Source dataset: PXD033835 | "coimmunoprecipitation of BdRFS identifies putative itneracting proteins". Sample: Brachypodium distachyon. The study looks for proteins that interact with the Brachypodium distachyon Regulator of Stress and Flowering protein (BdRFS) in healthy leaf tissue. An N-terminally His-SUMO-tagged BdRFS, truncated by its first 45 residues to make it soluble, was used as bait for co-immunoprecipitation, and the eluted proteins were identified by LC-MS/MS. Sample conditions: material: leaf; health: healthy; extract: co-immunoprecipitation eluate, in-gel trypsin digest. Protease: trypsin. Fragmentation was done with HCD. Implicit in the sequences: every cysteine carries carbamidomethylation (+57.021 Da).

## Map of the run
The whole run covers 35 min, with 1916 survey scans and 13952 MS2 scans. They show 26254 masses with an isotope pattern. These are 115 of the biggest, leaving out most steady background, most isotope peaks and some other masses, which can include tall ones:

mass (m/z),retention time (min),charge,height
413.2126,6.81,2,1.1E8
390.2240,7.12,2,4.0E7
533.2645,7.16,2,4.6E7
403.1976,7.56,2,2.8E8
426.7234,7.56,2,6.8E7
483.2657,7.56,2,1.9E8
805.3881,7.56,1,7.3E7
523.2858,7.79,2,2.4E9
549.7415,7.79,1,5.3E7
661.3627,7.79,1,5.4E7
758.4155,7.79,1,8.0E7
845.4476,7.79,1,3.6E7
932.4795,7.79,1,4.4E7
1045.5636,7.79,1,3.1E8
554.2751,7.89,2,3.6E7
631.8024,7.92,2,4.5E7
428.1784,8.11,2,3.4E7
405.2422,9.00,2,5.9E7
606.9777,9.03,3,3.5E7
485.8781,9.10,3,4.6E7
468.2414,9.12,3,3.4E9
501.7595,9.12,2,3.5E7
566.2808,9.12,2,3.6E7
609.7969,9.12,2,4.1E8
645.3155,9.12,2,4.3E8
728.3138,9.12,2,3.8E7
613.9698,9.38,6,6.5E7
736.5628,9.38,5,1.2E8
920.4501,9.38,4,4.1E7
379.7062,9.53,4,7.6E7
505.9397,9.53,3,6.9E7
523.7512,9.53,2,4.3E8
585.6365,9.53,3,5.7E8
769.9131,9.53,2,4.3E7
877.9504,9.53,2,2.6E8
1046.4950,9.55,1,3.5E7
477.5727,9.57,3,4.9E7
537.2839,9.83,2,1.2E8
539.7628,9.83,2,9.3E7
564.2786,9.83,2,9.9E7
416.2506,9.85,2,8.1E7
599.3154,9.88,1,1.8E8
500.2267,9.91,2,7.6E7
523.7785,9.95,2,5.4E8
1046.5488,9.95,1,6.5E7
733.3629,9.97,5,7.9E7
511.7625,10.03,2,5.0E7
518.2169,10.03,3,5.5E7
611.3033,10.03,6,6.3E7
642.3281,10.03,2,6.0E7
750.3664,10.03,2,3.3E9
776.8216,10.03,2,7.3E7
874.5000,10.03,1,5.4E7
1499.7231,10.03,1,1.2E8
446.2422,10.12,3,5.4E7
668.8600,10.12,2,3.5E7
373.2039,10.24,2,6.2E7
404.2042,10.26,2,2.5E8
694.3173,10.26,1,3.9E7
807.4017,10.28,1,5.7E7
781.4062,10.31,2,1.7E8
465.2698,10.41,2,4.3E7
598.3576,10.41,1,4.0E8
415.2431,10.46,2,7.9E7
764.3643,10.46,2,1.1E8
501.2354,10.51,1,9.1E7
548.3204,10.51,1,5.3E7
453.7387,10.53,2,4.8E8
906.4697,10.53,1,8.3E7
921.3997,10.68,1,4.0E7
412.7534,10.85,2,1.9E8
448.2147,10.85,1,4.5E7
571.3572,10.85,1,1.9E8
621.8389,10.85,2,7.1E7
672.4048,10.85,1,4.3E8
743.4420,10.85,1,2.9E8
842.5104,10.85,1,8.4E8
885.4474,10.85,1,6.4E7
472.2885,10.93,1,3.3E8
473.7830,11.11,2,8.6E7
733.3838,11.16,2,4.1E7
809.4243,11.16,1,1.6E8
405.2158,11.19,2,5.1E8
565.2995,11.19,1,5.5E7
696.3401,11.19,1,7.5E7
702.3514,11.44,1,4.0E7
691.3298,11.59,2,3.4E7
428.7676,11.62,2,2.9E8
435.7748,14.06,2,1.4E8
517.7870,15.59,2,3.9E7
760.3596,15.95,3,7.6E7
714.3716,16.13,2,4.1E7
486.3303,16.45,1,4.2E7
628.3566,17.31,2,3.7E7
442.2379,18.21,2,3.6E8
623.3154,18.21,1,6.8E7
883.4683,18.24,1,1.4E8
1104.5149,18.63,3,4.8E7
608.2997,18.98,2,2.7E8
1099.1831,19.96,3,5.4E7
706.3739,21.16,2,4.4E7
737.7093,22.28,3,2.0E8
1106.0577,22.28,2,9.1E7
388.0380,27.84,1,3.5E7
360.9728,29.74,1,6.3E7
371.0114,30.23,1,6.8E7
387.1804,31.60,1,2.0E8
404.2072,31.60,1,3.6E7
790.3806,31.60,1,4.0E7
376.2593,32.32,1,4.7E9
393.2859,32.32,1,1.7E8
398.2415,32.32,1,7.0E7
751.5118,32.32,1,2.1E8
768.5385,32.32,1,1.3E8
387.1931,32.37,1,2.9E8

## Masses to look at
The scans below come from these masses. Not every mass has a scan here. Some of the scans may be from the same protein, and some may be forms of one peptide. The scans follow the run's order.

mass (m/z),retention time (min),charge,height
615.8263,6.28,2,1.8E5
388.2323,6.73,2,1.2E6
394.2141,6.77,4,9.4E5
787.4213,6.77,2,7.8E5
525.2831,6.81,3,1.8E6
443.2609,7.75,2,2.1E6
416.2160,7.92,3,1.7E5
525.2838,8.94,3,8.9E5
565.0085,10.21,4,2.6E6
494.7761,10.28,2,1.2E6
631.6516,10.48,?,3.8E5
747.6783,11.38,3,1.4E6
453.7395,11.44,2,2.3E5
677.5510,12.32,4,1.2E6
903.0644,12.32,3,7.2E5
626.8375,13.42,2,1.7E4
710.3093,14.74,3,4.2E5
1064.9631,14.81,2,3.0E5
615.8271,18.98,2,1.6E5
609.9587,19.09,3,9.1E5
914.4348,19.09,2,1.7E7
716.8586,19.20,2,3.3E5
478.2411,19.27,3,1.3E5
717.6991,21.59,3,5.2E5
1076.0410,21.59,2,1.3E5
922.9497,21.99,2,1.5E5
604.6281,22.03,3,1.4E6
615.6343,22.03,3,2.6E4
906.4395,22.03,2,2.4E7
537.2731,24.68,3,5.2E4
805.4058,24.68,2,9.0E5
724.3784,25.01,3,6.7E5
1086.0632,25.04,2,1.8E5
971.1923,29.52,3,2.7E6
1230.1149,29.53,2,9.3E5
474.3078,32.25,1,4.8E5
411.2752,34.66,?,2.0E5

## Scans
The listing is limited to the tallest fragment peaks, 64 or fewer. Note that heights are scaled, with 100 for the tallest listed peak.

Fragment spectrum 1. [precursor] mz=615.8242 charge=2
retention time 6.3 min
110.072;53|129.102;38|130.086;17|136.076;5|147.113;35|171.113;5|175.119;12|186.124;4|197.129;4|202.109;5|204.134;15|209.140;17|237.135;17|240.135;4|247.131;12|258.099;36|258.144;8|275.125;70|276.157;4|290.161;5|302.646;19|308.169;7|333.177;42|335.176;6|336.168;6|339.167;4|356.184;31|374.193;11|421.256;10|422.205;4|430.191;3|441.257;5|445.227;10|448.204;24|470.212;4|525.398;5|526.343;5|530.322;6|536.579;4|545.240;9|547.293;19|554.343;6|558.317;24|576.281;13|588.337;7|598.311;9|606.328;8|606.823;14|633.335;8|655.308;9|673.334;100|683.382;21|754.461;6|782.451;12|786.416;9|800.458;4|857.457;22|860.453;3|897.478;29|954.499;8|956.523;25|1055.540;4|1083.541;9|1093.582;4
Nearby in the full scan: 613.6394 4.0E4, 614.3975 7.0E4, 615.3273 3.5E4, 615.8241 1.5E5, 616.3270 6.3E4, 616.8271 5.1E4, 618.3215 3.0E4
Leading candidate: HHVALPPGSMGK [0.99]
Fragment assignments: 147.113 -> y1 +K, 204.134 -> y2 +G, 335.176 -> y3 +M, 422.205 -> y4 +S, 576.281 -> y6 +PG, 673.334 -> y7 +P, 786.416 -> y8 +L, 857.457 -> y9 +A, 956.523 -> y10 +V, 1093.582 -> y11 +H, 547.293 -> y11(2+), 275.125 -> b2 +HH, 374.193 -> b3 +V, 445.227 -> b4 +A, 558.317 -> b5 +L, 129.102 -> y1-H2O, 130.086 -> y1-NH3, 186.124 -> y2-H2O, 356.184 -> b3-H2O, 247.131 -> a2, 530.322 -> a5, 606.823 -> prec-H2O(2+), 171.113 -> int VA, 209.140 -> int HV-CO, 237.135 -> int HV, 308.169 -> int HVA, 339.167 -> int PPGS, 421.256 -> int HVAL, 110.072 -> imm. H

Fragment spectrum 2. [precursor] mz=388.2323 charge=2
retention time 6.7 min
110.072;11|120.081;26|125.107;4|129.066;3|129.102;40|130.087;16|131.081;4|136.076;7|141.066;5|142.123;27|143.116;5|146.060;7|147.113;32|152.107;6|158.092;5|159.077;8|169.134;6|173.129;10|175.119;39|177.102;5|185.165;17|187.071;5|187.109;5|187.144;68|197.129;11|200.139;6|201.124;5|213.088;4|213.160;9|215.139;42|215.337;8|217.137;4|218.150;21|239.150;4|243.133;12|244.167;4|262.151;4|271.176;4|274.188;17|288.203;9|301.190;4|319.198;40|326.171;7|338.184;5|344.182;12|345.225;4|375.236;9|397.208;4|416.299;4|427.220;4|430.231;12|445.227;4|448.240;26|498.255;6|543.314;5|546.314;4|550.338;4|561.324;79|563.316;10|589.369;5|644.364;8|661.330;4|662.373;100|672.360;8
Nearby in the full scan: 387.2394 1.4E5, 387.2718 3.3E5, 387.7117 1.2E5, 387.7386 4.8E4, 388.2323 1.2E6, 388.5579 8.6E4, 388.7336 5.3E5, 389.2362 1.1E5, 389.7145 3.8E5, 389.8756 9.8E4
Leading candidate: ITLETAK [0.98]
Fragment assignments: 147.113 -> y1 +K, 218.150 -> y2 +A, 319.198 -> y3 +T, 448.240 -> y4 +E, 561.324 -> y5 +L, 662.373 -> y6 +T, 215.139 -> b2 +IT, 129.102 -> y1-H2O, 130.087 -> y1-NH3, 200.139 -> y2-H2O, 201.124 -> y2-NH3, 301.190 -> y3-H2O, 430.231 -> y4-H2O, 543.314 -> y5-H2O, 644.364 -> y6-H2O, 197.129 -> b2-H2O, 187.144 -> a2, 243.133 -> int LE, 326.171 -> int TLE-H2O, 344.182 -> int TLE, 445.227 -> int TLET

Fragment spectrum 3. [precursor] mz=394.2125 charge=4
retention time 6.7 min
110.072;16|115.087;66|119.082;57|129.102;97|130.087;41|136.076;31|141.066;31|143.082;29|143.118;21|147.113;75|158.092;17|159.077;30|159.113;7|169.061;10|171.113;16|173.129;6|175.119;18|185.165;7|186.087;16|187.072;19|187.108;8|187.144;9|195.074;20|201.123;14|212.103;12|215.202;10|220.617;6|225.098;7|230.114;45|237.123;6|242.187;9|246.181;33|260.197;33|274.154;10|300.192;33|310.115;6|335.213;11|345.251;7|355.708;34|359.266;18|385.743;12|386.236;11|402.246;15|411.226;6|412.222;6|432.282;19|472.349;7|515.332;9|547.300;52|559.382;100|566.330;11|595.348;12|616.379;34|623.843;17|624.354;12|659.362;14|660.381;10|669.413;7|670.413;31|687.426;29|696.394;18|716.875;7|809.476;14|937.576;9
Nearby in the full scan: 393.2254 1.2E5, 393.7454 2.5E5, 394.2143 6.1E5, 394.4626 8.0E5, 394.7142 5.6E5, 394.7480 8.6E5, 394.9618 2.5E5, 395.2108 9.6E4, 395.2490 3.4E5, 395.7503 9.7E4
Leading candidate: AANADGHKITYSVVK [0.90]
Fragment assignments: 147.113 -> y1 +K, 246.181 -> y2 +V, 345.251 -> y3 +V, 173.129 -> y3(2+), 432.282 -> y4 +S, 595.348 -> y5 +Y, 696.394 -> y6 +T, 809.476 -> y7 +I, 937.576 -> y8 +K, 566.330 -> y10(2+) +GH, 623.843 -> y11(2+) +D, 659.362 -> y12(2+) +A, 143.082 -> b2 +AA, 129.102 -> y1-H2O, 130.087 -> y1-NH3, 115.087 -> a2, 310.115 -> int DGH, 110.072 -> imm. H, 136.076 -> imm. Y

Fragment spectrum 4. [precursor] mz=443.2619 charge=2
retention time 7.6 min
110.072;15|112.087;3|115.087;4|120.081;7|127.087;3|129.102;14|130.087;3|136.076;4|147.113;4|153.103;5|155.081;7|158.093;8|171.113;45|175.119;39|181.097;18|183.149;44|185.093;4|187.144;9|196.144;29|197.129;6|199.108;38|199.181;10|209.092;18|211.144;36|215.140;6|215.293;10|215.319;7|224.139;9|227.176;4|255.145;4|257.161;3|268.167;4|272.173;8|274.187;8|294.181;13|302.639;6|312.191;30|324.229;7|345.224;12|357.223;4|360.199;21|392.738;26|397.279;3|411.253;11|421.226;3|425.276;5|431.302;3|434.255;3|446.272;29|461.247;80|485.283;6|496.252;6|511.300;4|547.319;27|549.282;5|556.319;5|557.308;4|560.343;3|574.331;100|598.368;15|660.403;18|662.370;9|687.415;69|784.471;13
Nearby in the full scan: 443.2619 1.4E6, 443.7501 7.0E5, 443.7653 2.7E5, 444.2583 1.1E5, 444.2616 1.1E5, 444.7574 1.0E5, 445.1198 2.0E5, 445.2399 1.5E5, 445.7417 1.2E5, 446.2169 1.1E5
Leading candidate: TPLLTGQR [0.99]
Fragment assignments: 175.119 -> y1 +R, 360.199 -> y3 +GQ, 461.247 -> y4 +T, 574.331 -> y5 +L, 687.415 -> y6 +L, 784.471 -> y7 +P, 392.738 -> y7(2+), 199.108 -> b2 +TP, 312.191 -> b3 +L, 425.276 -> b4 +L, 158.093 -> y1-NH3, 556.319 -> y5-H2O, 557.308 -> y5-NH3, 181.097 -> b2-H2O, 294.181 -> b3-H2O, 171.113 -> a2, 397.279 -> a4, 434.255 -> prec-H2O(2+), 183.149 -> int PL-CO, 187.144 -> int LT-CO, 197.129 -> int LT-H2O, 199.181 -> int LL-CO, 211.144 -> int PL, 215.140 -> int LT, 227.176 -> int LL, 324.229 -> int PLL, 112.087 -> imm. R-NH3

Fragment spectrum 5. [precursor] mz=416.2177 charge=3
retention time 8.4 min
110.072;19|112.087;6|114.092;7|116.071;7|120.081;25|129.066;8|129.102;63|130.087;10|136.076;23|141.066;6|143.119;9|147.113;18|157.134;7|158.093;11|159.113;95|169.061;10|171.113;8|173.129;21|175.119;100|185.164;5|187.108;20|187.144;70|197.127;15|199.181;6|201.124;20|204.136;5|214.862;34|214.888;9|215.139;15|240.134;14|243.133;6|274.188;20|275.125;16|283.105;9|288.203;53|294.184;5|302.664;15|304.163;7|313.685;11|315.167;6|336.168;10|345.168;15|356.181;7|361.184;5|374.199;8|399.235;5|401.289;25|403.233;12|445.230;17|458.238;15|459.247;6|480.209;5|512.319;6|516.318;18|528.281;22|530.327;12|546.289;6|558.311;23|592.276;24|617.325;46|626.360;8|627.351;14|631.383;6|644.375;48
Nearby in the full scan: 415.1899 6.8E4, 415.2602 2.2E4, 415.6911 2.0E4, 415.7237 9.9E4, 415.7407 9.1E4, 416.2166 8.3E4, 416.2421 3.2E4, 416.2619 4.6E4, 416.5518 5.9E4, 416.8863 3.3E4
Compared with scan 1, the neutral mass is about 16.00 Da heavier. Shared peaks include that scan's b2, b4, b5, y1 and y2. Moved by the same mass: that scan's y6 to 592.276.
Leading candidate: HHVALPPGSM[Oxidation]GK [0.98]
Fragment assignments: 147.113 -> y1 +K, 204.136 -> y2 +G, 592.276 -> y6, 345.168 -> y7(2+) +P, 275.125 -> b2 +HH, 445.230 -> b4 +VA, 558.311 -> b5 +L, 129.102 -> y1-H2O, 130.087 -> y1-NH3, 187.108 -> y2-NH3, 528.281 -> y6-CH4SO, 546.289 -> y11-H2O(2+), 356.181 -> b3-H2O, 110.072 -> imm. H

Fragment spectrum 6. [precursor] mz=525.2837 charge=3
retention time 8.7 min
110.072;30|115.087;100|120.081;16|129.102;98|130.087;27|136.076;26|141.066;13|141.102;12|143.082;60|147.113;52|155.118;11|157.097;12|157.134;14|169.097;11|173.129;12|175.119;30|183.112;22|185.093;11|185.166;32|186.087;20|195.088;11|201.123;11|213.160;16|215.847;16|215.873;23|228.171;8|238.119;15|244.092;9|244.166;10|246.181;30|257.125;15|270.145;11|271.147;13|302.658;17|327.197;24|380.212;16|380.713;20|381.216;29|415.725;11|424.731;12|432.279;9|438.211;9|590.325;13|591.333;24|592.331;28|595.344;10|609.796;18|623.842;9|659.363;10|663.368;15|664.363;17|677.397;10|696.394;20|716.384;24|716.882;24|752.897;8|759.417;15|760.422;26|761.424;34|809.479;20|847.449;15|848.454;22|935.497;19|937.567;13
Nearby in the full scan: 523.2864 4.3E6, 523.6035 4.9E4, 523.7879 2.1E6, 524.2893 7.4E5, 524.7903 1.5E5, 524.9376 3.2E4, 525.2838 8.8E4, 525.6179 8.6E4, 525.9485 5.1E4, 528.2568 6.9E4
Same neutral mass as scan 3, in a different charge state, but 2 min later. Recurring here: scan 3's y3(2+), y4, y5, y6, y7, y8, y11(2+) and y12(2+).
Leading candidate: AANADGHKITYSVVK [0.99]
Fragment assignments: 147.113 -> y1 +K, 246.181 -> y2 +V, 173.129 -> y3(2+) +V, 432.279 -> y4 +S, 595.344 -> y5 +Y, 696.394 -> y6 +T, 809.479 -> y7 +I, 937.567 -> y8 +K, 623.842 -> y11(2+) +DGH, 659.363 -> y12(2+) +A, 716.384 -> y13(2+) +N, 143.082 -> b2 +AA, 257.125 -> b3 +N, 129.102 -> y1-H2O, 130.087 -> y1-NH3, 228.171 -> y2-H2O, 115.087 -> a2, 244.092 -> int ADG, 438.211 -> int DGHK, 110.072 -> imm. H, 136.076 -> imm. Y, 716.882 -> y13(2+)+i

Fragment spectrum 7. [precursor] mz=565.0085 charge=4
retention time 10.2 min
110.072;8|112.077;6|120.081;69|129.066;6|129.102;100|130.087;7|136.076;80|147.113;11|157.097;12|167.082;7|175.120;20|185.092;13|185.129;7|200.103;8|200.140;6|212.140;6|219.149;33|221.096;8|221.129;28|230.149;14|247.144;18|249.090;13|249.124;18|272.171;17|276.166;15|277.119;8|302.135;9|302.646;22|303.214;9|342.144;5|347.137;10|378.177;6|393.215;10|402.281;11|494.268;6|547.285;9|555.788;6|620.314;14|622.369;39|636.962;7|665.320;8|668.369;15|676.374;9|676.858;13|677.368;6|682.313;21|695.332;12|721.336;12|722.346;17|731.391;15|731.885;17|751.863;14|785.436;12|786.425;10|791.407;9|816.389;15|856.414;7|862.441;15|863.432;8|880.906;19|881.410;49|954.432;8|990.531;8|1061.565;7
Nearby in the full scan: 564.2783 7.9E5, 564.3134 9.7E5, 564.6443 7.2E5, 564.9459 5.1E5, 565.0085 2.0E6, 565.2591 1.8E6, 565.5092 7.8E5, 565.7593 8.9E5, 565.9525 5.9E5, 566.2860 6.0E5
Leading candidate: M[Oxidation]TTFEESERESEYGYVRK [0.99]
Fragment assignments: 147.113 -> y1 +K, 303.214 -> y2 +R, 402.281 -> y3 +V, 622.369 -> y5 +GY, 785.436 -> y6 +Y, 393.215 -> y6(2+), 751.863 -> y12(2+), 816.389 -> y13(2+) +E, 880.906 -> y14(2+) +E, 954.432 -> y15(2+) +F, 249.090 -> b2 +M[Oxidation]T, 129.102 -> y1-H2O, 130.087 -> y1-NH3, 185.092 -> b2-CH4SO, 221.096 -> a2, 120.081 -> imm. F, 136.076 -> imm. Y

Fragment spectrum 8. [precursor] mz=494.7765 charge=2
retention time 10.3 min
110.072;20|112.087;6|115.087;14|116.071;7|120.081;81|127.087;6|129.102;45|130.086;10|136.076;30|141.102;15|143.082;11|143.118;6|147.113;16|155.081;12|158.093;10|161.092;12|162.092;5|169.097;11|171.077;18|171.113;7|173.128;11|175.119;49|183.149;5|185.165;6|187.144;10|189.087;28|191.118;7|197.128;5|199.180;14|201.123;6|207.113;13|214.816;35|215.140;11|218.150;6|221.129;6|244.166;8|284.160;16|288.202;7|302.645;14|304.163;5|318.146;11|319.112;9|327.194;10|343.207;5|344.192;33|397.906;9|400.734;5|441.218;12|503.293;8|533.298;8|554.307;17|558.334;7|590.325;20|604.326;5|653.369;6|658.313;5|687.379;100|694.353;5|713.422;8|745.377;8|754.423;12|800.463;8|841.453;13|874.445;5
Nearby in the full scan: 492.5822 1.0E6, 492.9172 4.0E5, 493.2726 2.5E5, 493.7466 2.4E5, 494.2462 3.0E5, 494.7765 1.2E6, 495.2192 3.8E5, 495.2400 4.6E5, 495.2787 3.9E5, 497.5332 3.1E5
Leading candidate: TSSPLQISR [0.95]
Fragment assignments: 175.119 -> y1 +R, 503.293 -> y4 +QIS, 800.463 -> y7 +SPL, 400.734 -> y7(2+), 189.087 -> b2 +TS, 158.093 -> y1-NH3, 171.077 -> b2-H2O, 161.092 -> a2, 112.087 -> imm. R-NH3

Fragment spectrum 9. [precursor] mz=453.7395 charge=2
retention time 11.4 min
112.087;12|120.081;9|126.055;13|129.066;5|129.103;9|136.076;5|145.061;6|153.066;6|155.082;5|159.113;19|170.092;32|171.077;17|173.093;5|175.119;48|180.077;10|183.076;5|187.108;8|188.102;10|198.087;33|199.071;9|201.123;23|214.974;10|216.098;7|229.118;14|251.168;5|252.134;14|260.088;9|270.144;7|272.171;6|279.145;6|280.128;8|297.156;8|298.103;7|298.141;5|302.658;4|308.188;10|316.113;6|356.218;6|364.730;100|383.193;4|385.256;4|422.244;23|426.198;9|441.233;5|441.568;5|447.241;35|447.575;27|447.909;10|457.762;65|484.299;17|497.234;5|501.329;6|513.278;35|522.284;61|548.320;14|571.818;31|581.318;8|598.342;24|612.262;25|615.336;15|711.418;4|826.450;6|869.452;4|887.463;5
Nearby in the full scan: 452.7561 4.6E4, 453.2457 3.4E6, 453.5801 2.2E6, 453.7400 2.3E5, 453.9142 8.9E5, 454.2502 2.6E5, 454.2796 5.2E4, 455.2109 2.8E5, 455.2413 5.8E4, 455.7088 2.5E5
Leading candidate: SGDVYIPR [0.90]
Fragment assignments: 175.119 -> y1 +R, 272.171 -> y2 +P, 385.256 -> y3 +I, 548.320 -> y4 +Y, 145.061 -> b2 +SG, 260.088 -> b3 +D, 112.087 -> imm. R-NH3, 136.076 -> imm. Y

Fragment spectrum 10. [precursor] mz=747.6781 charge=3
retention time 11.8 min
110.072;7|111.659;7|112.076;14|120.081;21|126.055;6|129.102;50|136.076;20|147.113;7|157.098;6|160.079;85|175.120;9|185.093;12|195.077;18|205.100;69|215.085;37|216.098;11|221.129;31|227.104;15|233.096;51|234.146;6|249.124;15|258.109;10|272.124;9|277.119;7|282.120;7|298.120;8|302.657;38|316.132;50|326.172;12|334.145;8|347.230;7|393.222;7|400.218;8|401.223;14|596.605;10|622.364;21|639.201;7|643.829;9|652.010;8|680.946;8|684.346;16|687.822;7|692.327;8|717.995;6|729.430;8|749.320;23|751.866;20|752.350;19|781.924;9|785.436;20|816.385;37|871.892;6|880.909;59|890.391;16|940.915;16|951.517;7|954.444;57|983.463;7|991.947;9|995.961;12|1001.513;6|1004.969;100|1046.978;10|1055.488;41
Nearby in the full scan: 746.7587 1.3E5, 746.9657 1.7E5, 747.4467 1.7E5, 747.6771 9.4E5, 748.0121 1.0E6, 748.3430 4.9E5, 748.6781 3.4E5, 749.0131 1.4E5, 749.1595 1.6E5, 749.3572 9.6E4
Relative to scan 7, the neutral mass is about 15.99 Da lighter. The peaks in common include scan 7's y1, y5, y6, y6(2+), y12(2+), y13(2+), y14(2+) and y15(2+). Shifted by that mass: that scan's b2 to 233.096.
Leading candidate: MTTFEESERESEYGYVRK [0.99]
Fragment assignments: 147.113 -> y1 +K, 622.364 -> y5, 785.436 -> y6 +Y, 393.222 -> y6(2+), 1001.513 -> y8 +SE, 643.829 -> y10(2+) +RE, 751.866 -> y12(2+) +SE, 816.385 -> y13(2+) +E, 880.909 -> y14(2+) +E, 954.444 -> y15(2+) +F, 1004.969 -> y16(2+) +T, 1055.488 -> y17(2+) +T, 233.096 -> b2 +MT, 334.145 -> b3 +T, 129.102 -> y1-H2O, 995.961 -> y16-H2O(2+), 1046.978 -> y17-NH3(2+), 215.085 -> b2-H2O, 316.132 -> b3-H2O, 205.100 -> a2, 221.129 -> int TF-CO, 249.124 -> int TF, 277.119 -> int FE, 120.081 -> imm. F, 136.076 -> imm. Y

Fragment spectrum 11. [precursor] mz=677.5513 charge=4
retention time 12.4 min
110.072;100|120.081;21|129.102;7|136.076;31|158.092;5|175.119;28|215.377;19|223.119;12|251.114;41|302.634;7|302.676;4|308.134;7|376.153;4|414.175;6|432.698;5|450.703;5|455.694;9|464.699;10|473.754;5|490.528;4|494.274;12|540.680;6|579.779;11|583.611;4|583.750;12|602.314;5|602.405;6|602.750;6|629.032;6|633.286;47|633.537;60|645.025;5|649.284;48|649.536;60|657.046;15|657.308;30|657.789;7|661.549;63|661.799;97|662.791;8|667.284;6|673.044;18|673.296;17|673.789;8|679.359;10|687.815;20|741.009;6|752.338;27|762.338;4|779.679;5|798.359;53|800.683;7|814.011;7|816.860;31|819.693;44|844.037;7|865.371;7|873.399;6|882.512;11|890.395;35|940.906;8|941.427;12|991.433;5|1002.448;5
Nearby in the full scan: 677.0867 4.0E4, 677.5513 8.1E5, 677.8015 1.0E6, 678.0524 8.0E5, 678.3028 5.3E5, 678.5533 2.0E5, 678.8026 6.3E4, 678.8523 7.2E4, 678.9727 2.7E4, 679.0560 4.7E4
Leading candidate: [Acetyl]-AHGDRM[Oxidation]TTFEESERESEYGYVR [0.99]
Fragment assignments: 175.119 -> y1 +R, 494.274 -> y4 +GYV, 873.399 -> y7 +SEY, 1002.448 -> y8 +E, 579.779 -> y9(2+) +R, 687.815 -> y11(2+) +SE, 752.338 -> y12(2+) +E, 816.860 -> y13(2+) +E, 890.395 -> y14(2+) +F, 940.906 -> y15(2+) +T, 991.433 -> y16(2+) +T, 762.338 -> y18(3+) +RM[Oxidation], 800.683 -> y19(3+) +D, 819.693 -> y20(3+) +G, 865.371 -> y21(3+) +H, 649.284 -> y21(4+), 251.114 -> b2 +[Acetyl]-AH, 308.134 -> b3 +G, 414.175 -> b7(2+), 464.699 -> b8(2+) +T, 602.750 -> b10(2+) +FE, 667.284 -> b11(2+) +E, 158.092 -> y1-NH3, 455.694 -> b8-H2O(2+), 223.119 -> a2, 661.549 -> prec-CH4SO(4+), 673.044 -> prec-H2O(4+), 673.296 -> prec-NH3(4+), 110.072 -> imm. H, 120.081 -> imm. F, 136.076 -> imm. Y, 649.536 -> y21(4+)+i, 661.799 -> prec-CH4SO(4+)+i

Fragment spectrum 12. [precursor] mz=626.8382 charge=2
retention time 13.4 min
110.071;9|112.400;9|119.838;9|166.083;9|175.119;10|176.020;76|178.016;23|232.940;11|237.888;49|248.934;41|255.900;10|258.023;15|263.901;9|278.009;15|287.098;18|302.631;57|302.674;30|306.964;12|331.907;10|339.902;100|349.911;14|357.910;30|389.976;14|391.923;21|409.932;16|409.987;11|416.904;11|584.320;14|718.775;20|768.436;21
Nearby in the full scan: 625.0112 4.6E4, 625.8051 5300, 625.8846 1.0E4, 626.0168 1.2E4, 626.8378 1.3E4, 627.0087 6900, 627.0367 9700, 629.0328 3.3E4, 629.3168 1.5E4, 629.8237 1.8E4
Leading candidate: DGNVVLAPTNPR [0.90]
Fragment assignments: 175.119 -> y1 +R, 584.320 -> y5, 768.436 -> y7 +LA, 287.098 -> b3 +DGN

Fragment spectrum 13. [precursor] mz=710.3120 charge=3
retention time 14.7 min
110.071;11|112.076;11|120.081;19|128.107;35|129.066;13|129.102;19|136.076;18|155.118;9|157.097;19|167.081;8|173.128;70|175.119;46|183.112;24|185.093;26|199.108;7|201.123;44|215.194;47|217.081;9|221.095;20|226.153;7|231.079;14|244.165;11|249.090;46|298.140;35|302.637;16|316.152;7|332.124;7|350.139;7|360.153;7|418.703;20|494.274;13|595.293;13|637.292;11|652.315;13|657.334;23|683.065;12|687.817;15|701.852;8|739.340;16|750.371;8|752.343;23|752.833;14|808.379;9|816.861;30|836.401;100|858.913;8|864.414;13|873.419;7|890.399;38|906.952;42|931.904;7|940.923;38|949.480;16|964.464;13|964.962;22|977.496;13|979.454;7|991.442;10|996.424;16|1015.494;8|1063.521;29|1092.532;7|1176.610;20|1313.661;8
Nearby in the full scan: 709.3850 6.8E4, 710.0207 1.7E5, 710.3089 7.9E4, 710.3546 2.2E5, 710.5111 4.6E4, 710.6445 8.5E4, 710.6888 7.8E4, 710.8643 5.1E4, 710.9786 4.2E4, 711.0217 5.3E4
Compared with scan 7, this peptide measures about 128.09 Da lighter. Shared peaks include that scan's b2. Shifted by that mass, divided by the ion's charge: that scan's y2 to 175.119 (y1 here), y5 to 494.274 (y4 here), y6 to 657.334 (y5 here), y12(2+) to 687.817 (y11(2+) here), y13(2+) to 752.343 (y12(2+) here).
Leading candidate: M[Oxidation]TTFEESERESEYGYVR [0.99]
Fragment assignments: 175.119 -> y1 +R, 494.274 -> y4 +GYV, 657.334 -> y5 +Y, 873.419 -> y7 +SE, 687.817 -> y11(2+), 752.343 -> y12(2+) +E, 816.861 -> y13(2+) +E, 890.399 -> y14(2+) +F, 940.923 -> y15(2+) +T, 991.442 -> y16(2+) +T, 249.090 -> b2 +M[Oxidation]T, 350.139 -> b3 +T, 931.904 -> y15-H2O(2+), 185.093 -> b2-CH4SO, 231.079 -> b2-H2O, 332.124 -> b3-H2O, 221.095 -> a2, 120.081 -> imm. F, 136.076 -> imm. Y

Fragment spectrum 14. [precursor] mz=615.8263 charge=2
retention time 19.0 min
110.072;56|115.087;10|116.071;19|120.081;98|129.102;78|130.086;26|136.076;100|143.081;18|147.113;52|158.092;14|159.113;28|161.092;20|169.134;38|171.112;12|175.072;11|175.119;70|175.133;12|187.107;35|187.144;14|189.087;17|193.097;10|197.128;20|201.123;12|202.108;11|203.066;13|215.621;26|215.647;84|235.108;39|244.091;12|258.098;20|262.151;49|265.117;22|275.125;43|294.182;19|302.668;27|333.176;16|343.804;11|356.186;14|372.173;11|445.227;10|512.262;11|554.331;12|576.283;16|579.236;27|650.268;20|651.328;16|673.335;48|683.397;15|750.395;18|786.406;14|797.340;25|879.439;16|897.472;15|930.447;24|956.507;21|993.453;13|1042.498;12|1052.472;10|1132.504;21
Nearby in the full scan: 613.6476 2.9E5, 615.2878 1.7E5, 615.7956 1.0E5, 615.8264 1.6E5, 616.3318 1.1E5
Same precursor as scan 1, but 13 min later. Recurring here: that scan's b2, b4, y1, y6, y7, y8 and y10.
Leading candidate: HHVALPPGSMGK [0.90]
Fragment assignments: 147.113 -> y1 +K, 576.283 -> y6, 673.335 -> y7 +P, 786.406 -> y8 +L, 956.507 -> y10 +VA, 275.125 -> b2 +HH, 445.227 -> b4 +VA, 129.102 -> y1-H2O, 130.086 -> y1-NH3, 187.107 -> y2-NH3, 356.186 -> b3-H2O, 110.072 -> imm. H

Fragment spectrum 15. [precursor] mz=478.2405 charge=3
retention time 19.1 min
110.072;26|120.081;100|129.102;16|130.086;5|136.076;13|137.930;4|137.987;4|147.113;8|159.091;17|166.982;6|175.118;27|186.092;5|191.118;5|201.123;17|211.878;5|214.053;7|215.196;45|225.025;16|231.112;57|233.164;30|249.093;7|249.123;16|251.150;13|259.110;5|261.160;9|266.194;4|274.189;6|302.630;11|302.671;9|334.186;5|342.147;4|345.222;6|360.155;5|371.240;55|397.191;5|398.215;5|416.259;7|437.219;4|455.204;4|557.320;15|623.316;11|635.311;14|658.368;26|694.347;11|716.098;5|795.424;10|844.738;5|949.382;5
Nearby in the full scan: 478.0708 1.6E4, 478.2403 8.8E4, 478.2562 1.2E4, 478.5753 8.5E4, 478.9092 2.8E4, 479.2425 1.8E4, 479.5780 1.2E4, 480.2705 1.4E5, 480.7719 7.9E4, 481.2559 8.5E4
Leading candidate: EFTM[Oxidation]LHTWPVR [0.99]
Fragment assignments: 175.118 -> y1 +R, 274.189 -> y2 +V, 371.240 -> y3 +P, 557.320 -> y4 +W, 658.368 -> y5 +T, 795.424 -> y6 +H, 398.215 -> y6(2+), 259.110 -> b2-H2O, 360.155 -> b3-H2O, 249.123 -> a2, 251.150 -> int LH, 110.072 -> imm. H, 120.081 -> imm. F, 159.091 -> imm. W

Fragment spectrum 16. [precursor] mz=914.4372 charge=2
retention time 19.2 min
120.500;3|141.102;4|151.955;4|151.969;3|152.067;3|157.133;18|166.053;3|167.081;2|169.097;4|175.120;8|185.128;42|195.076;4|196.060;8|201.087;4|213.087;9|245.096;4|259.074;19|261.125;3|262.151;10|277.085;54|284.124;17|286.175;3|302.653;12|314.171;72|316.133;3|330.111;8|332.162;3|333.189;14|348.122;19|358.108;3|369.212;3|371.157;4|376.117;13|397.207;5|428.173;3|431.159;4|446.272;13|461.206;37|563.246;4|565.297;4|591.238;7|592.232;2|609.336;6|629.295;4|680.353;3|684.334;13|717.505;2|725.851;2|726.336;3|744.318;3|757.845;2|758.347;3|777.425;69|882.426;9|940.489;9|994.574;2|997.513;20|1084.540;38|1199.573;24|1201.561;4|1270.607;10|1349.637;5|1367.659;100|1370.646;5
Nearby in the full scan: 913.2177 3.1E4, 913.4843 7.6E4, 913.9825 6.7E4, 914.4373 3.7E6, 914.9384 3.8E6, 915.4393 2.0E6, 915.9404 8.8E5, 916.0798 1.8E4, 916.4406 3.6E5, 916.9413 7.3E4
Leading candidate: LAEM[Oxidation]PADSGYPAYLASR [0.99]
Fragment assignments: 175.120 -> y1 +R, 262.151 -> y2 +S, 333.189 -> y3 +A, 446.272 -> y4 +L, 609.336 -> y5 +Y, 777.425 -> y7 +PA, 940.489 -> y8 +Y, 997.513 -> y9 +G, 1084.540 -> y10 +S, 1199.573 -> y11 +D, 1270.607 -> y12 +A, 1367.659 -> y13 +P, 684.334 -> y13(2+), 757.845 -> y14(2+) +M[Oxidation], 185.128 -> b2 +LA, 314.171 -> b3 +E, 461.206 -> b4 +M[Oxidation], 629.295 -> b6 +PA, 744.318 -> b7 +D, 1349.637 -> y13-H2O, 725.851 -> y14-CH4SO(2+), 397.207 -> b4-CH4SO, 565.297 -> b6-CH4SO, 157.133 -> a2, 286.175 -> a3, 141.102 -> int PA-CO, 169.097 -> int PA, 201.087 -> int AE, 245.096 -> int M[Oxidation]P, 259.074 -> int EM[Oxidation]-H2O, 261.125 -> int YP, 277.085 -> int EM[Oxidation], 284.124 -> int PAD, 316.133 -> int M[Oxidation]PA, 330.111 -> int AEM[Oxidation]-H2O, 332.162 -> int YPA, 348.122 -> int AEM[Oxidation], 371.157 -> int PADS, 431.159 -> int M[Oxidation]PAD, 591.238 -> int PADSGY, 758.347 -> y14(2+)+i

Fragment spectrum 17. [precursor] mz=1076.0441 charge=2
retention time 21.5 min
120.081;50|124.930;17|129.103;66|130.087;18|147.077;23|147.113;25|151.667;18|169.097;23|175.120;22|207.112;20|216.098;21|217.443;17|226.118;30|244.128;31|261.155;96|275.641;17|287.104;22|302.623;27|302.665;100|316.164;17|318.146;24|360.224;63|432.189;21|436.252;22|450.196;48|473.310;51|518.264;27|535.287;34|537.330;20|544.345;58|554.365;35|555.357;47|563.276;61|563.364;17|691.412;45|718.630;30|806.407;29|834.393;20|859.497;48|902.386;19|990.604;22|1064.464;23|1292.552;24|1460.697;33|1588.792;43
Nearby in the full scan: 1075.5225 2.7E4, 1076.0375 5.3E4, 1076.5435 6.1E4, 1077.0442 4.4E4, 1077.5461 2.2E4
Leading candidate: FSTNIKDEENNPAFALVNK [0.99]
Fragment assignments: 147.113 -> y1 +K, 261.155 -> y2 +N, 360.224 -> y3 +V, 473.310 -> y4 +L, 544.345 -> y5 +A, 691.412 -> y6 +F, 859.497 -> y8 +PA, 1460.697 -> y13, 1588.792 -> y14 +K, 450.196 -> b4, 563.276 -> b5 +I, 806.407 -> b7 +KD, 1292.552 -> b11, 129.103 -> y1-H2O, 130.087 -> y1-NH3, 244.128 -> y2-NH3, 318.146 -> b3-H2O, 432.189 -> b4-H2O, 207.112 -> a2, 535.287 -> a5, 169.097 -> int PA, 216.098 -> int TN, 316.164 -> int PAF, 120.081 -> imm. F

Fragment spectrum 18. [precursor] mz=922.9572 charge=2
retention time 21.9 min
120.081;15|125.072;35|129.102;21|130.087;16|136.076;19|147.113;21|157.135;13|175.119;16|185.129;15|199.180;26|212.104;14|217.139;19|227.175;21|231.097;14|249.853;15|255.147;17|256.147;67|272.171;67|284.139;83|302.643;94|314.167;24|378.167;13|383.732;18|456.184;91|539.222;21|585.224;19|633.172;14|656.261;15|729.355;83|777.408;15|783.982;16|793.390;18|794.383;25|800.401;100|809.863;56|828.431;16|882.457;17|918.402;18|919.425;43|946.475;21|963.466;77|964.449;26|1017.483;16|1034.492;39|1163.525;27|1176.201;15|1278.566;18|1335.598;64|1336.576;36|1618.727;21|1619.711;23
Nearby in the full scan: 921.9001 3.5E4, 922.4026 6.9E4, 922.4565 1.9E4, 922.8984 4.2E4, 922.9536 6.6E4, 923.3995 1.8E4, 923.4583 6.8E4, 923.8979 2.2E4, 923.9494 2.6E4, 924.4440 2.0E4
Leading candidate: ILPWGDEAYAGGSANAPR [0.99]
Fragment assignments: 175.119 -> y1 +R, 272.171 -> y2 +P, 729.355 -> y8, 800.401 -> y9 +A, 963.466 -> y10 +Y, 1034.492 -> y11 +A, 1163.525 -> y12 +E, 1278.566 -> y13 +D, 1335.598 -> y14 +G, 1618.727 -> y16 +PW, 809.863 -> y16(2+), 227.175 -> b2 +IL, 255.147 -> y2-NH3, 1017.483 -> y11-NH3, 793.390 -> b7-H2O, 199.180 -> a2, 284.139 -> int PW, 456.184 -> int PWGD, 136.076 -> imm. Y

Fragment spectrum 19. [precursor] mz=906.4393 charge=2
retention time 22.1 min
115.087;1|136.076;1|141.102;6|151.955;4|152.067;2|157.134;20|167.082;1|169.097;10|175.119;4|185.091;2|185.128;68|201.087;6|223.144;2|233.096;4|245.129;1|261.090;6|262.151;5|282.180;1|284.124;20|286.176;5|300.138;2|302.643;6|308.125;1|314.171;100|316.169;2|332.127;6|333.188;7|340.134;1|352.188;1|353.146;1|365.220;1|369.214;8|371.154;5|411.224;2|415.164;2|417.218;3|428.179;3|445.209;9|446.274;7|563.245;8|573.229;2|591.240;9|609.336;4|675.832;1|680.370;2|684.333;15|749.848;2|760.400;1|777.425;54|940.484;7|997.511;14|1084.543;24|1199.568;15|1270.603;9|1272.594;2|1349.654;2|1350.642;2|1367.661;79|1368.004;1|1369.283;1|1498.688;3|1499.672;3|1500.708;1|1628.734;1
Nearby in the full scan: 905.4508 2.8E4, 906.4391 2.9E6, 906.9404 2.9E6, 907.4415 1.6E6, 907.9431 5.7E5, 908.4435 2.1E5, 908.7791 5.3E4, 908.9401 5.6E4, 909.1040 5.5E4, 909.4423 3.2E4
Compared with scan 16, this peptide measures about 16.00 Da lighter. The peaks in common include scan 16's y7, y8, y9, y10, y11, y12, y13 and y13(2+). Moved by the same mass, divided by the ion's charge: scan 16's b4 to 445.209, y14(2+) to 749.848.
Leading candidate: LAEMPADSGYPAYLASR [0.99]
Fragment assignments: 175.119 -> y1 +R, 262.151 -> y2 +S, 333.188 -> y3 +A, 446.274 -> y4 +L, 609.336 -> y5 +Y, 680.370 -> y6 +A, 777.425 -> y7 +P, 940.484 -> y8 +Y, 997.511 -> y9 +G, 1084.543 -> y10 +S, 1199.568 -> y11 +D, 1270.603 -> y12 +A, 1367.661 -> y13 +P, 684.333 -> y13(2+), 1498.688 -> y14 +M, 749.848 -> y14(2+), 185.128 -> b2 +LA, 314.171 -> b3 +E, 445.209 -> b4 +M, 760.400 -> y7-NH3, 1349.654 -> y13-H2O, 1350.642 -> y13-NH3, 157.134 -> a2, 286.176 -> a3, 417.218 -> a4, 141.102 -> int PA-CO, 169.097 -> int PA, 201.087 -> int AE, 233.096 -> int EM-CO, 261.090 -> int EM, 284.124 -> int PAD, 300.138 -> int MPA, 308.125 -> int SGY, 332.127 -> int AEM, 371.154 -> int PADS, 415.164 -> int MPAD, 428.179 -> int PADSG, 591.240 -> int PADSGY, 136.076 -> imm. Y

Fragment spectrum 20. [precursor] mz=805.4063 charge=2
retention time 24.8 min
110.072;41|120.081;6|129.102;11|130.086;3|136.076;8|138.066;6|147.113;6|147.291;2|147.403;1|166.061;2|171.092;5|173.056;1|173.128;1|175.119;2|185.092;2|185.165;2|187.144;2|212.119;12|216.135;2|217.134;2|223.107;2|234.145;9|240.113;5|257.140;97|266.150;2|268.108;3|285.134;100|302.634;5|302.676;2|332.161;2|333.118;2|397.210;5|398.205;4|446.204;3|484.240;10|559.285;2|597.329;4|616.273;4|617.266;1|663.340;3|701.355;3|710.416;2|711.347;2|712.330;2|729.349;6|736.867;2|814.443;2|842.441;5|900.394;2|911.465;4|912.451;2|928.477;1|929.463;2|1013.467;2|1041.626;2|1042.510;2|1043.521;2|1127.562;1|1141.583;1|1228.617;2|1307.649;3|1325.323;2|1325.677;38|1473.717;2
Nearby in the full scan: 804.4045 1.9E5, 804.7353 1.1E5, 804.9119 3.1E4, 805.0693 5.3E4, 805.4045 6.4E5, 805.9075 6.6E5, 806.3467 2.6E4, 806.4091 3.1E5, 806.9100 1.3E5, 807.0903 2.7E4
Leading candidate: HFPSVNW[Dioxidation]LISYSK [0.90]
Fragment assignments: 147.113 -> y1 +K, 234.145 -> y2 +S, 397.210 -> y3 +Y, 484.240 -> y4 +S, 597.329 -> y5 +I, 710.416 -> y6 +L, 928.477 -> y7 +W[Dioxidation], 1042.510 -> y8 +N, 1141.583 -> y9 +V, 1228.617 -> y10 +S, 1325.677 -> y11 +P, 663.340 -> y11(2+), 736.867 -> y12(2+) +F, 285.134 -> b2 +HF, 900.394 -> b7, 1013.467 -> b8 +L, 129.102 -> y1-H2O, 130.086 -> y1-NH3, 216.135 -> y2-H2O, 911.465 -> y7-NH3, 1307.649 -> y11-H2O, 257.140 -> a2, 185.092 -> int PS, 332.161 -> int W[Dioxidation]L, 333.118 -> int NW[Dioxidation], 398.205 -> int PSVN, 446.204 -> int NW[Dioxidation]L, 559.285 -> int NW[Dioxidation]LI, 616.273 -> int PSVNW[Dioxidation], 110.072 -> imm. H, 120.081 -> imm. F, 136.076 -> imm. Y, 1043.521 -> y8+i

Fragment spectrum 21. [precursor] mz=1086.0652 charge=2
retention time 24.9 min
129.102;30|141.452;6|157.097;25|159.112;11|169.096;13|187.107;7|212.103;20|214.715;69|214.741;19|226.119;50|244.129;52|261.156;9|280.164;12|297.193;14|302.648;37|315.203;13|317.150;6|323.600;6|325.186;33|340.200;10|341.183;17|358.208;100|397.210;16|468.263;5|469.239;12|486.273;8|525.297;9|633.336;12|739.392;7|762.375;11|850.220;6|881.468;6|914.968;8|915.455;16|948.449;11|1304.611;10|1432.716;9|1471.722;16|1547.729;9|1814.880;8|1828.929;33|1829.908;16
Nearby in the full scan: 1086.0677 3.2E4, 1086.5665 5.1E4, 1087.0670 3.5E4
Leading candidate: GVSVPALDKDQLWEFQPNK [0.99]
Fragment assignments: 261.156 -> y2 +NK, 358.208 -> y3 +P, 486.273 -> y4 +Q, 633.336 -> y5 +F, 762.375 -> y6 +E, 948.449 -> y7 +W, 1304.611 -> y10 +DQL, 1432.716 -> y11 +K, 1547.729 -> y12 +D, 1828.929 -> y15 +PAL, 914.968 -> y15(2+), 157.097 -> b2 +GV, 244.129 -> b3 +S, 739.392 -> b8, 340.200 -> y3-H2O, 341.183 -> y3-NH3, 469.239 -> y4-NH3, 226.119 -> b3-H2O, 325.186 -> b4-H2O, 129.102 -> a2, 159.112 -> int VS-CO, 169.096 -> int PA, 187.107 -> int VS, 212.103 -> int PN, 397.210 -> int PALD

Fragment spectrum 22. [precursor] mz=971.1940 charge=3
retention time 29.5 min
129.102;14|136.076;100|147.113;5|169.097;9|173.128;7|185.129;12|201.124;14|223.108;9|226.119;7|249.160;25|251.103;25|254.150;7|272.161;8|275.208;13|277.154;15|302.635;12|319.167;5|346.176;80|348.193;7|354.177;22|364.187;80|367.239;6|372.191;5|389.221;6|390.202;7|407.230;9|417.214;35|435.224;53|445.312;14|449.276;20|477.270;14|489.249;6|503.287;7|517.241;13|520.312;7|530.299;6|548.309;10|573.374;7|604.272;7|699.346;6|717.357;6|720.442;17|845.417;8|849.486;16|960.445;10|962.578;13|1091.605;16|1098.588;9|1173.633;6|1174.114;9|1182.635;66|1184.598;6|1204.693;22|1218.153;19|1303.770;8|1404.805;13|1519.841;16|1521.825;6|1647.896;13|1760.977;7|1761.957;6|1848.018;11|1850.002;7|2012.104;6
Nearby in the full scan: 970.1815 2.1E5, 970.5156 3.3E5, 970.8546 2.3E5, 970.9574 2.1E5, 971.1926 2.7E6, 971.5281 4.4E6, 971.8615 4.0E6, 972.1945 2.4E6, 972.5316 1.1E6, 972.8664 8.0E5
Leading candidate: ISYIAPAGQYSLQDTVLELEFQGIKK [0.99]
Fragment assignments: 147.113 -> y1 +K, 275.208 -> y2 +K, 445.312 -> y4 +GI, 573.374 -> y5 +Q, 720.442 -> y6 +F, 849.486 -> y7 +E, 962.578 -> y8 +L, 1091.605 -> y9 +E, 1204.693 -> y10 +L, 1303.770 -> y11 +V, 1404.805 -> y12 +T, 1519.841 -> y13 +D, 1647.896 -> y14 +Q, 1760.977 -> y15 +L, 1848.018 -> y16 +S, 1098.588 -> y19(2+) +GQY, 1182.635 -> y21(2+) +PA, 1218.153 -> y22(2+) +A, 201.124 -> b2 +IS, 364.187 -> b3 +Y, 477.270 -> b4 +I, 548.309 -> b5 +A, 129.102 -> y1-H2O, 1173.633 -> y21-H2O(2+), 1174.114 -> y21-NH3(2+), 346.176 -> b3-H2O, 530.299 -> b5-H2O, 173.128 -> a2, 449.276 -> a4, 520.312 -> a5, 169.097 -> int AP, 185.129 -> int IA, 223.108 -> int SY-CO, 226.119 -> int PAG, 249.160 -> int YI-CO, 251.103 -> int SY, 277.154 -> int YI, 348.193 -> int YIA, 354.177 -> int PAGQ, 372.191 -> int LEF-H2O, 390.202 -> int LEF, 435.224 -> int SYIA, 517.241 -> int PAGQY, 604.272 -> int PAGQYS, 136.076 -> imm. Y

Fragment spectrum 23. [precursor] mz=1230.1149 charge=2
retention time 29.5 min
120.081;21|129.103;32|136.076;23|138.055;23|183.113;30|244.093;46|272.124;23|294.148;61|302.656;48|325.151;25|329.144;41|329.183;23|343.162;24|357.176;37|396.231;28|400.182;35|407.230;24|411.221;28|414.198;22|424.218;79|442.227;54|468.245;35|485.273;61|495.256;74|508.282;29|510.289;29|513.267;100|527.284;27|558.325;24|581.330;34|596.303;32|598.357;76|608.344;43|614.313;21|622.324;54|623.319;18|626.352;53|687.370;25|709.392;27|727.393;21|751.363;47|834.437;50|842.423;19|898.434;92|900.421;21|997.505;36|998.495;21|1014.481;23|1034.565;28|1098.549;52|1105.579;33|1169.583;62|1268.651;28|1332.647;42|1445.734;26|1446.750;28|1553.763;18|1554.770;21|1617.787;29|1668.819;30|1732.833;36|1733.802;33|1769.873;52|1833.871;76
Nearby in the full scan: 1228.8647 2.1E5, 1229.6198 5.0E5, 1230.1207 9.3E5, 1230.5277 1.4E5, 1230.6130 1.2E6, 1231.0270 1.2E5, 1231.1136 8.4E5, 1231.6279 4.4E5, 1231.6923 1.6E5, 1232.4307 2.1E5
Leading candidate: LGVGDAITN[Deamidated]GDLYATVFENTLM[Oxidation]K [0.99]
Fragment assignments: 294.148 -> y2 +M[Oxidation]K, 407.230 -> y3 +L, 508.282 -> y4 +T, 622.324 -> y5 +N, 751.363 -> y6 +E, 898.434 -> y7 +F, 997.505 -> y8 +V, 1098.549 -> y9 +T, 1169.583 -> y10 +A, 1332.647 -> y11 +Y, 1445.734 -> y12 +L, 1617.787 -> y14 +GD, 1732.833 -> y15 +N[Deamidated], 1833.871 -> y16 +T, 442.227 -> b5, 513.267 -> b6 +A, 626.352 -> b7 +I, 727.393 -> b8 +T, 842.423 -> b9 +N[Deamidated], 1014.481 -> b11 +GD, 129.103 -> y1-H2O, 558.325 -> y5-CH4SO, 687.370 -> y6-CH4SO, 834.437 -> y7-CH4SO, 1268.651 -> y11-CH4SO, 1668.819 -> y15-CH4SO, 424.218 -> b5-H2O, 495.256 -> b6-H2O, 608.344 -> b7-H2O, 709.392 -> b8-H2O, 485.273 -> a6, 598.357 -> a7, 244.093 -> int EN, 272.124 -> int VGD, 329.144 -> int GVGD, 329.183 -> int NTL, 343.162 -> int VGDA, 357.176 -> int GDAI, 120.081 -> imm. F, 136.076 -> imm. Y

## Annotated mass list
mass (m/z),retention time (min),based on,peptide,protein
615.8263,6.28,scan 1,HHVALPPGSMGK,V-type proton ATPase catalytic subunit A (I1GVU2)
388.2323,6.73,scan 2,ITLETAK,V-type proton ATPase catalytic subunit A (I1GVU2)
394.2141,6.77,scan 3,AANADGHKITYSVVK,V-type proton ATPase catalytic subunit A (I1GVU2)
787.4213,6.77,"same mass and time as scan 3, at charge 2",AANADGHKITYSVVK,V-type proton ATPase catalytic subunit A (I1GVU2)
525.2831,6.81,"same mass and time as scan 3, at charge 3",AANADGHKITYSVVK,V-type proton ATPase catalytic subunit A (I1GVU2)
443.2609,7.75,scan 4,TPLLTGQR,V-type proton ATPase catalytic subunit A (I1GVU2)
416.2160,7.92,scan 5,HHVALPPGSM[Oxidation]GK,V-type proton ATPase catalytic subunit A (I1GVU2)
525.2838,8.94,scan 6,AANADGHKITYSVVK,V-type proton ATPase catalytic subunit A (I1GVU2)
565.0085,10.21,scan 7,M[Oxidation]TTFEESERESEYGYVRK,V-type proton ATPase catalytic subunit A (I1GVU2)
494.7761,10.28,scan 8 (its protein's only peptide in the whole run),TSSPLQISR,FAD-binding domain-containing protein (I1HJF9) (rests on one peptide)
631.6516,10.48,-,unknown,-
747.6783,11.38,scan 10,MTTFEESERESEYGYVRK,V-type proton ATPase catalytic subunit A (I1GVU2)
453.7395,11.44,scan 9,SGDVYIPR,V-type proton ATPase catalytic subunit A (I1GVU2)
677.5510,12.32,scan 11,[Acetyl]-AHGDRM[Oxidation]TTFEESERESEYGYVR,V-type proton ATPase catalytic subunit A (I1GVU2)
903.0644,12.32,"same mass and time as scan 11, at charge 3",[Acetyl]-AHGDRM[Oxidation]TTFEESERESEYGYVR,V-type proton ATPase catalytic subunit A (I1GVU2)
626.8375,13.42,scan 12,DGNVVLAPTNPR,PH domain-containing protein (I1H5X4)
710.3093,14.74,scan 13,M[Oxidation]TTFEESERESEYGYVR,V-type proton ATPase catalytic subunit A (I1GVU2)
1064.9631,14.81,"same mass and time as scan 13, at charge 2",M[Oxidation]TTFEESERESEYGYVR,V-type proton ATPase catalytic subunit A (I1GVU2)
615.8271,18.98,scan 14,HHVALPPGSMGK,V-type proton ATPase catalytic subunit A (I1GVU2)
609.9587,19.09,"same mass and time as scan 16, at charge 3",LAEM[Oxidation]PADSGYPAYLASR,V-type proton ATPase catalytic subunit A (I1GVU2)
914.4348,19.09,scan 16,LAEM[Oxidation]PADSGYPAYLASR,V-type proton ATPase catalytic subunit A (I1GVU2)
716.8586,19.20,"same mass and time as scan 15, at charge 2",EFTM[Oxidation]LHTWPVR,V-type proton ATPase catalytic subunit A (I1GVU2)
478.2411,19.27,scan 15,EFTM[Oxidation]LHTWPVR,V-type proton ATPase catalytic subunit A (I1GVU2)
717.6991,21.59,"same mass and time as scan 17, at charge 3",FSTNIKDEENNPAFALVNK,PH domain-containing protein (I1H5X4)
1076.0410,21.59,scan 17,FSTNIKDEENNPAFALVNK,PH domain-containing protein (I1H5X4)
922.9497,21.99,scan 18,ILPWGDEAYAGGSANAPR,PH domain-containing protein (I1H5X4)
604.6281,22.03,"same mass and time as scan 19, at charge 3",LAEMPADSGYPAYLASR,V-type proton ATPase catalytic subunit A (I1GVU2)
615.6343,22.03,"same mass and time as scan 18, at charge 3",ILPWGDEAYAGGSANAPR,PH domain-containing protein (I1H5X4)
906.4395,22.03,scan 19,LAEMPADSGYPAYLASR,V-type proton ATPase catalytic subunit A (I1GVU2)
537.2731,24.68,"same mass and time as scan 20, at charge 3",HFPSVNW[Dioxidation]LISYSK,V-type proton ATPase catalytic subunit A (I1GVU2)
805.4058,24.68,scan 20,HFPSVNW[Dioxidation]LISYSK,V-type proton ATPase catalytic subunit A (I1GVU2)
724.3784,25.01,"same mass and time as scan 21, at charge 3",GVSVPALDKDQLWEFQPNK,V-type proton ATPase catalytic subunit A (I1GVU2)
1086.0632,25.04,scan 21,GVSVPALDKDQLWEFQPNK,V-type proton ATPase catalytic subunit A (I1GVU2)
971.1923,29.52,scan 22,ISYIAPAGQYSLQDTVLELEFQGIKK,V-type proton ATPase catalytic subunit A (I1GVU2)
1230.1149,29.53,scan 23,LGVGDAITN[Deamidated]GDLYATVFENTLM[Oxidation]K,V-type proton ATPase catalytic subunit A (I1GVU2)
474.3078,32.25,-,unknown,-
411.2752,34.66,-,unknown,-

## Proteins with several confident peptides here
- Scans 1, 2, 3, 4, 5, 6, 7, 9, 10, 11, 13, 14, 15, 16, 19, 20, 21, 22 and 23: 14 peptides of V-type proton ATPase catalytic subunit A (LOC100842214, I1GVU2). These scans cover residues 2-24, 114-212, 225-232, 366-382, 445-457, 508-514 and 559-573 of its 621 residues.
- Scans 12, 17 and 18: 3 peptides of PH domain-containing protein (LOC100835762, I1H5X4). These scans cover residues 45-56, 68-86 and 174-191 of its 347 residues.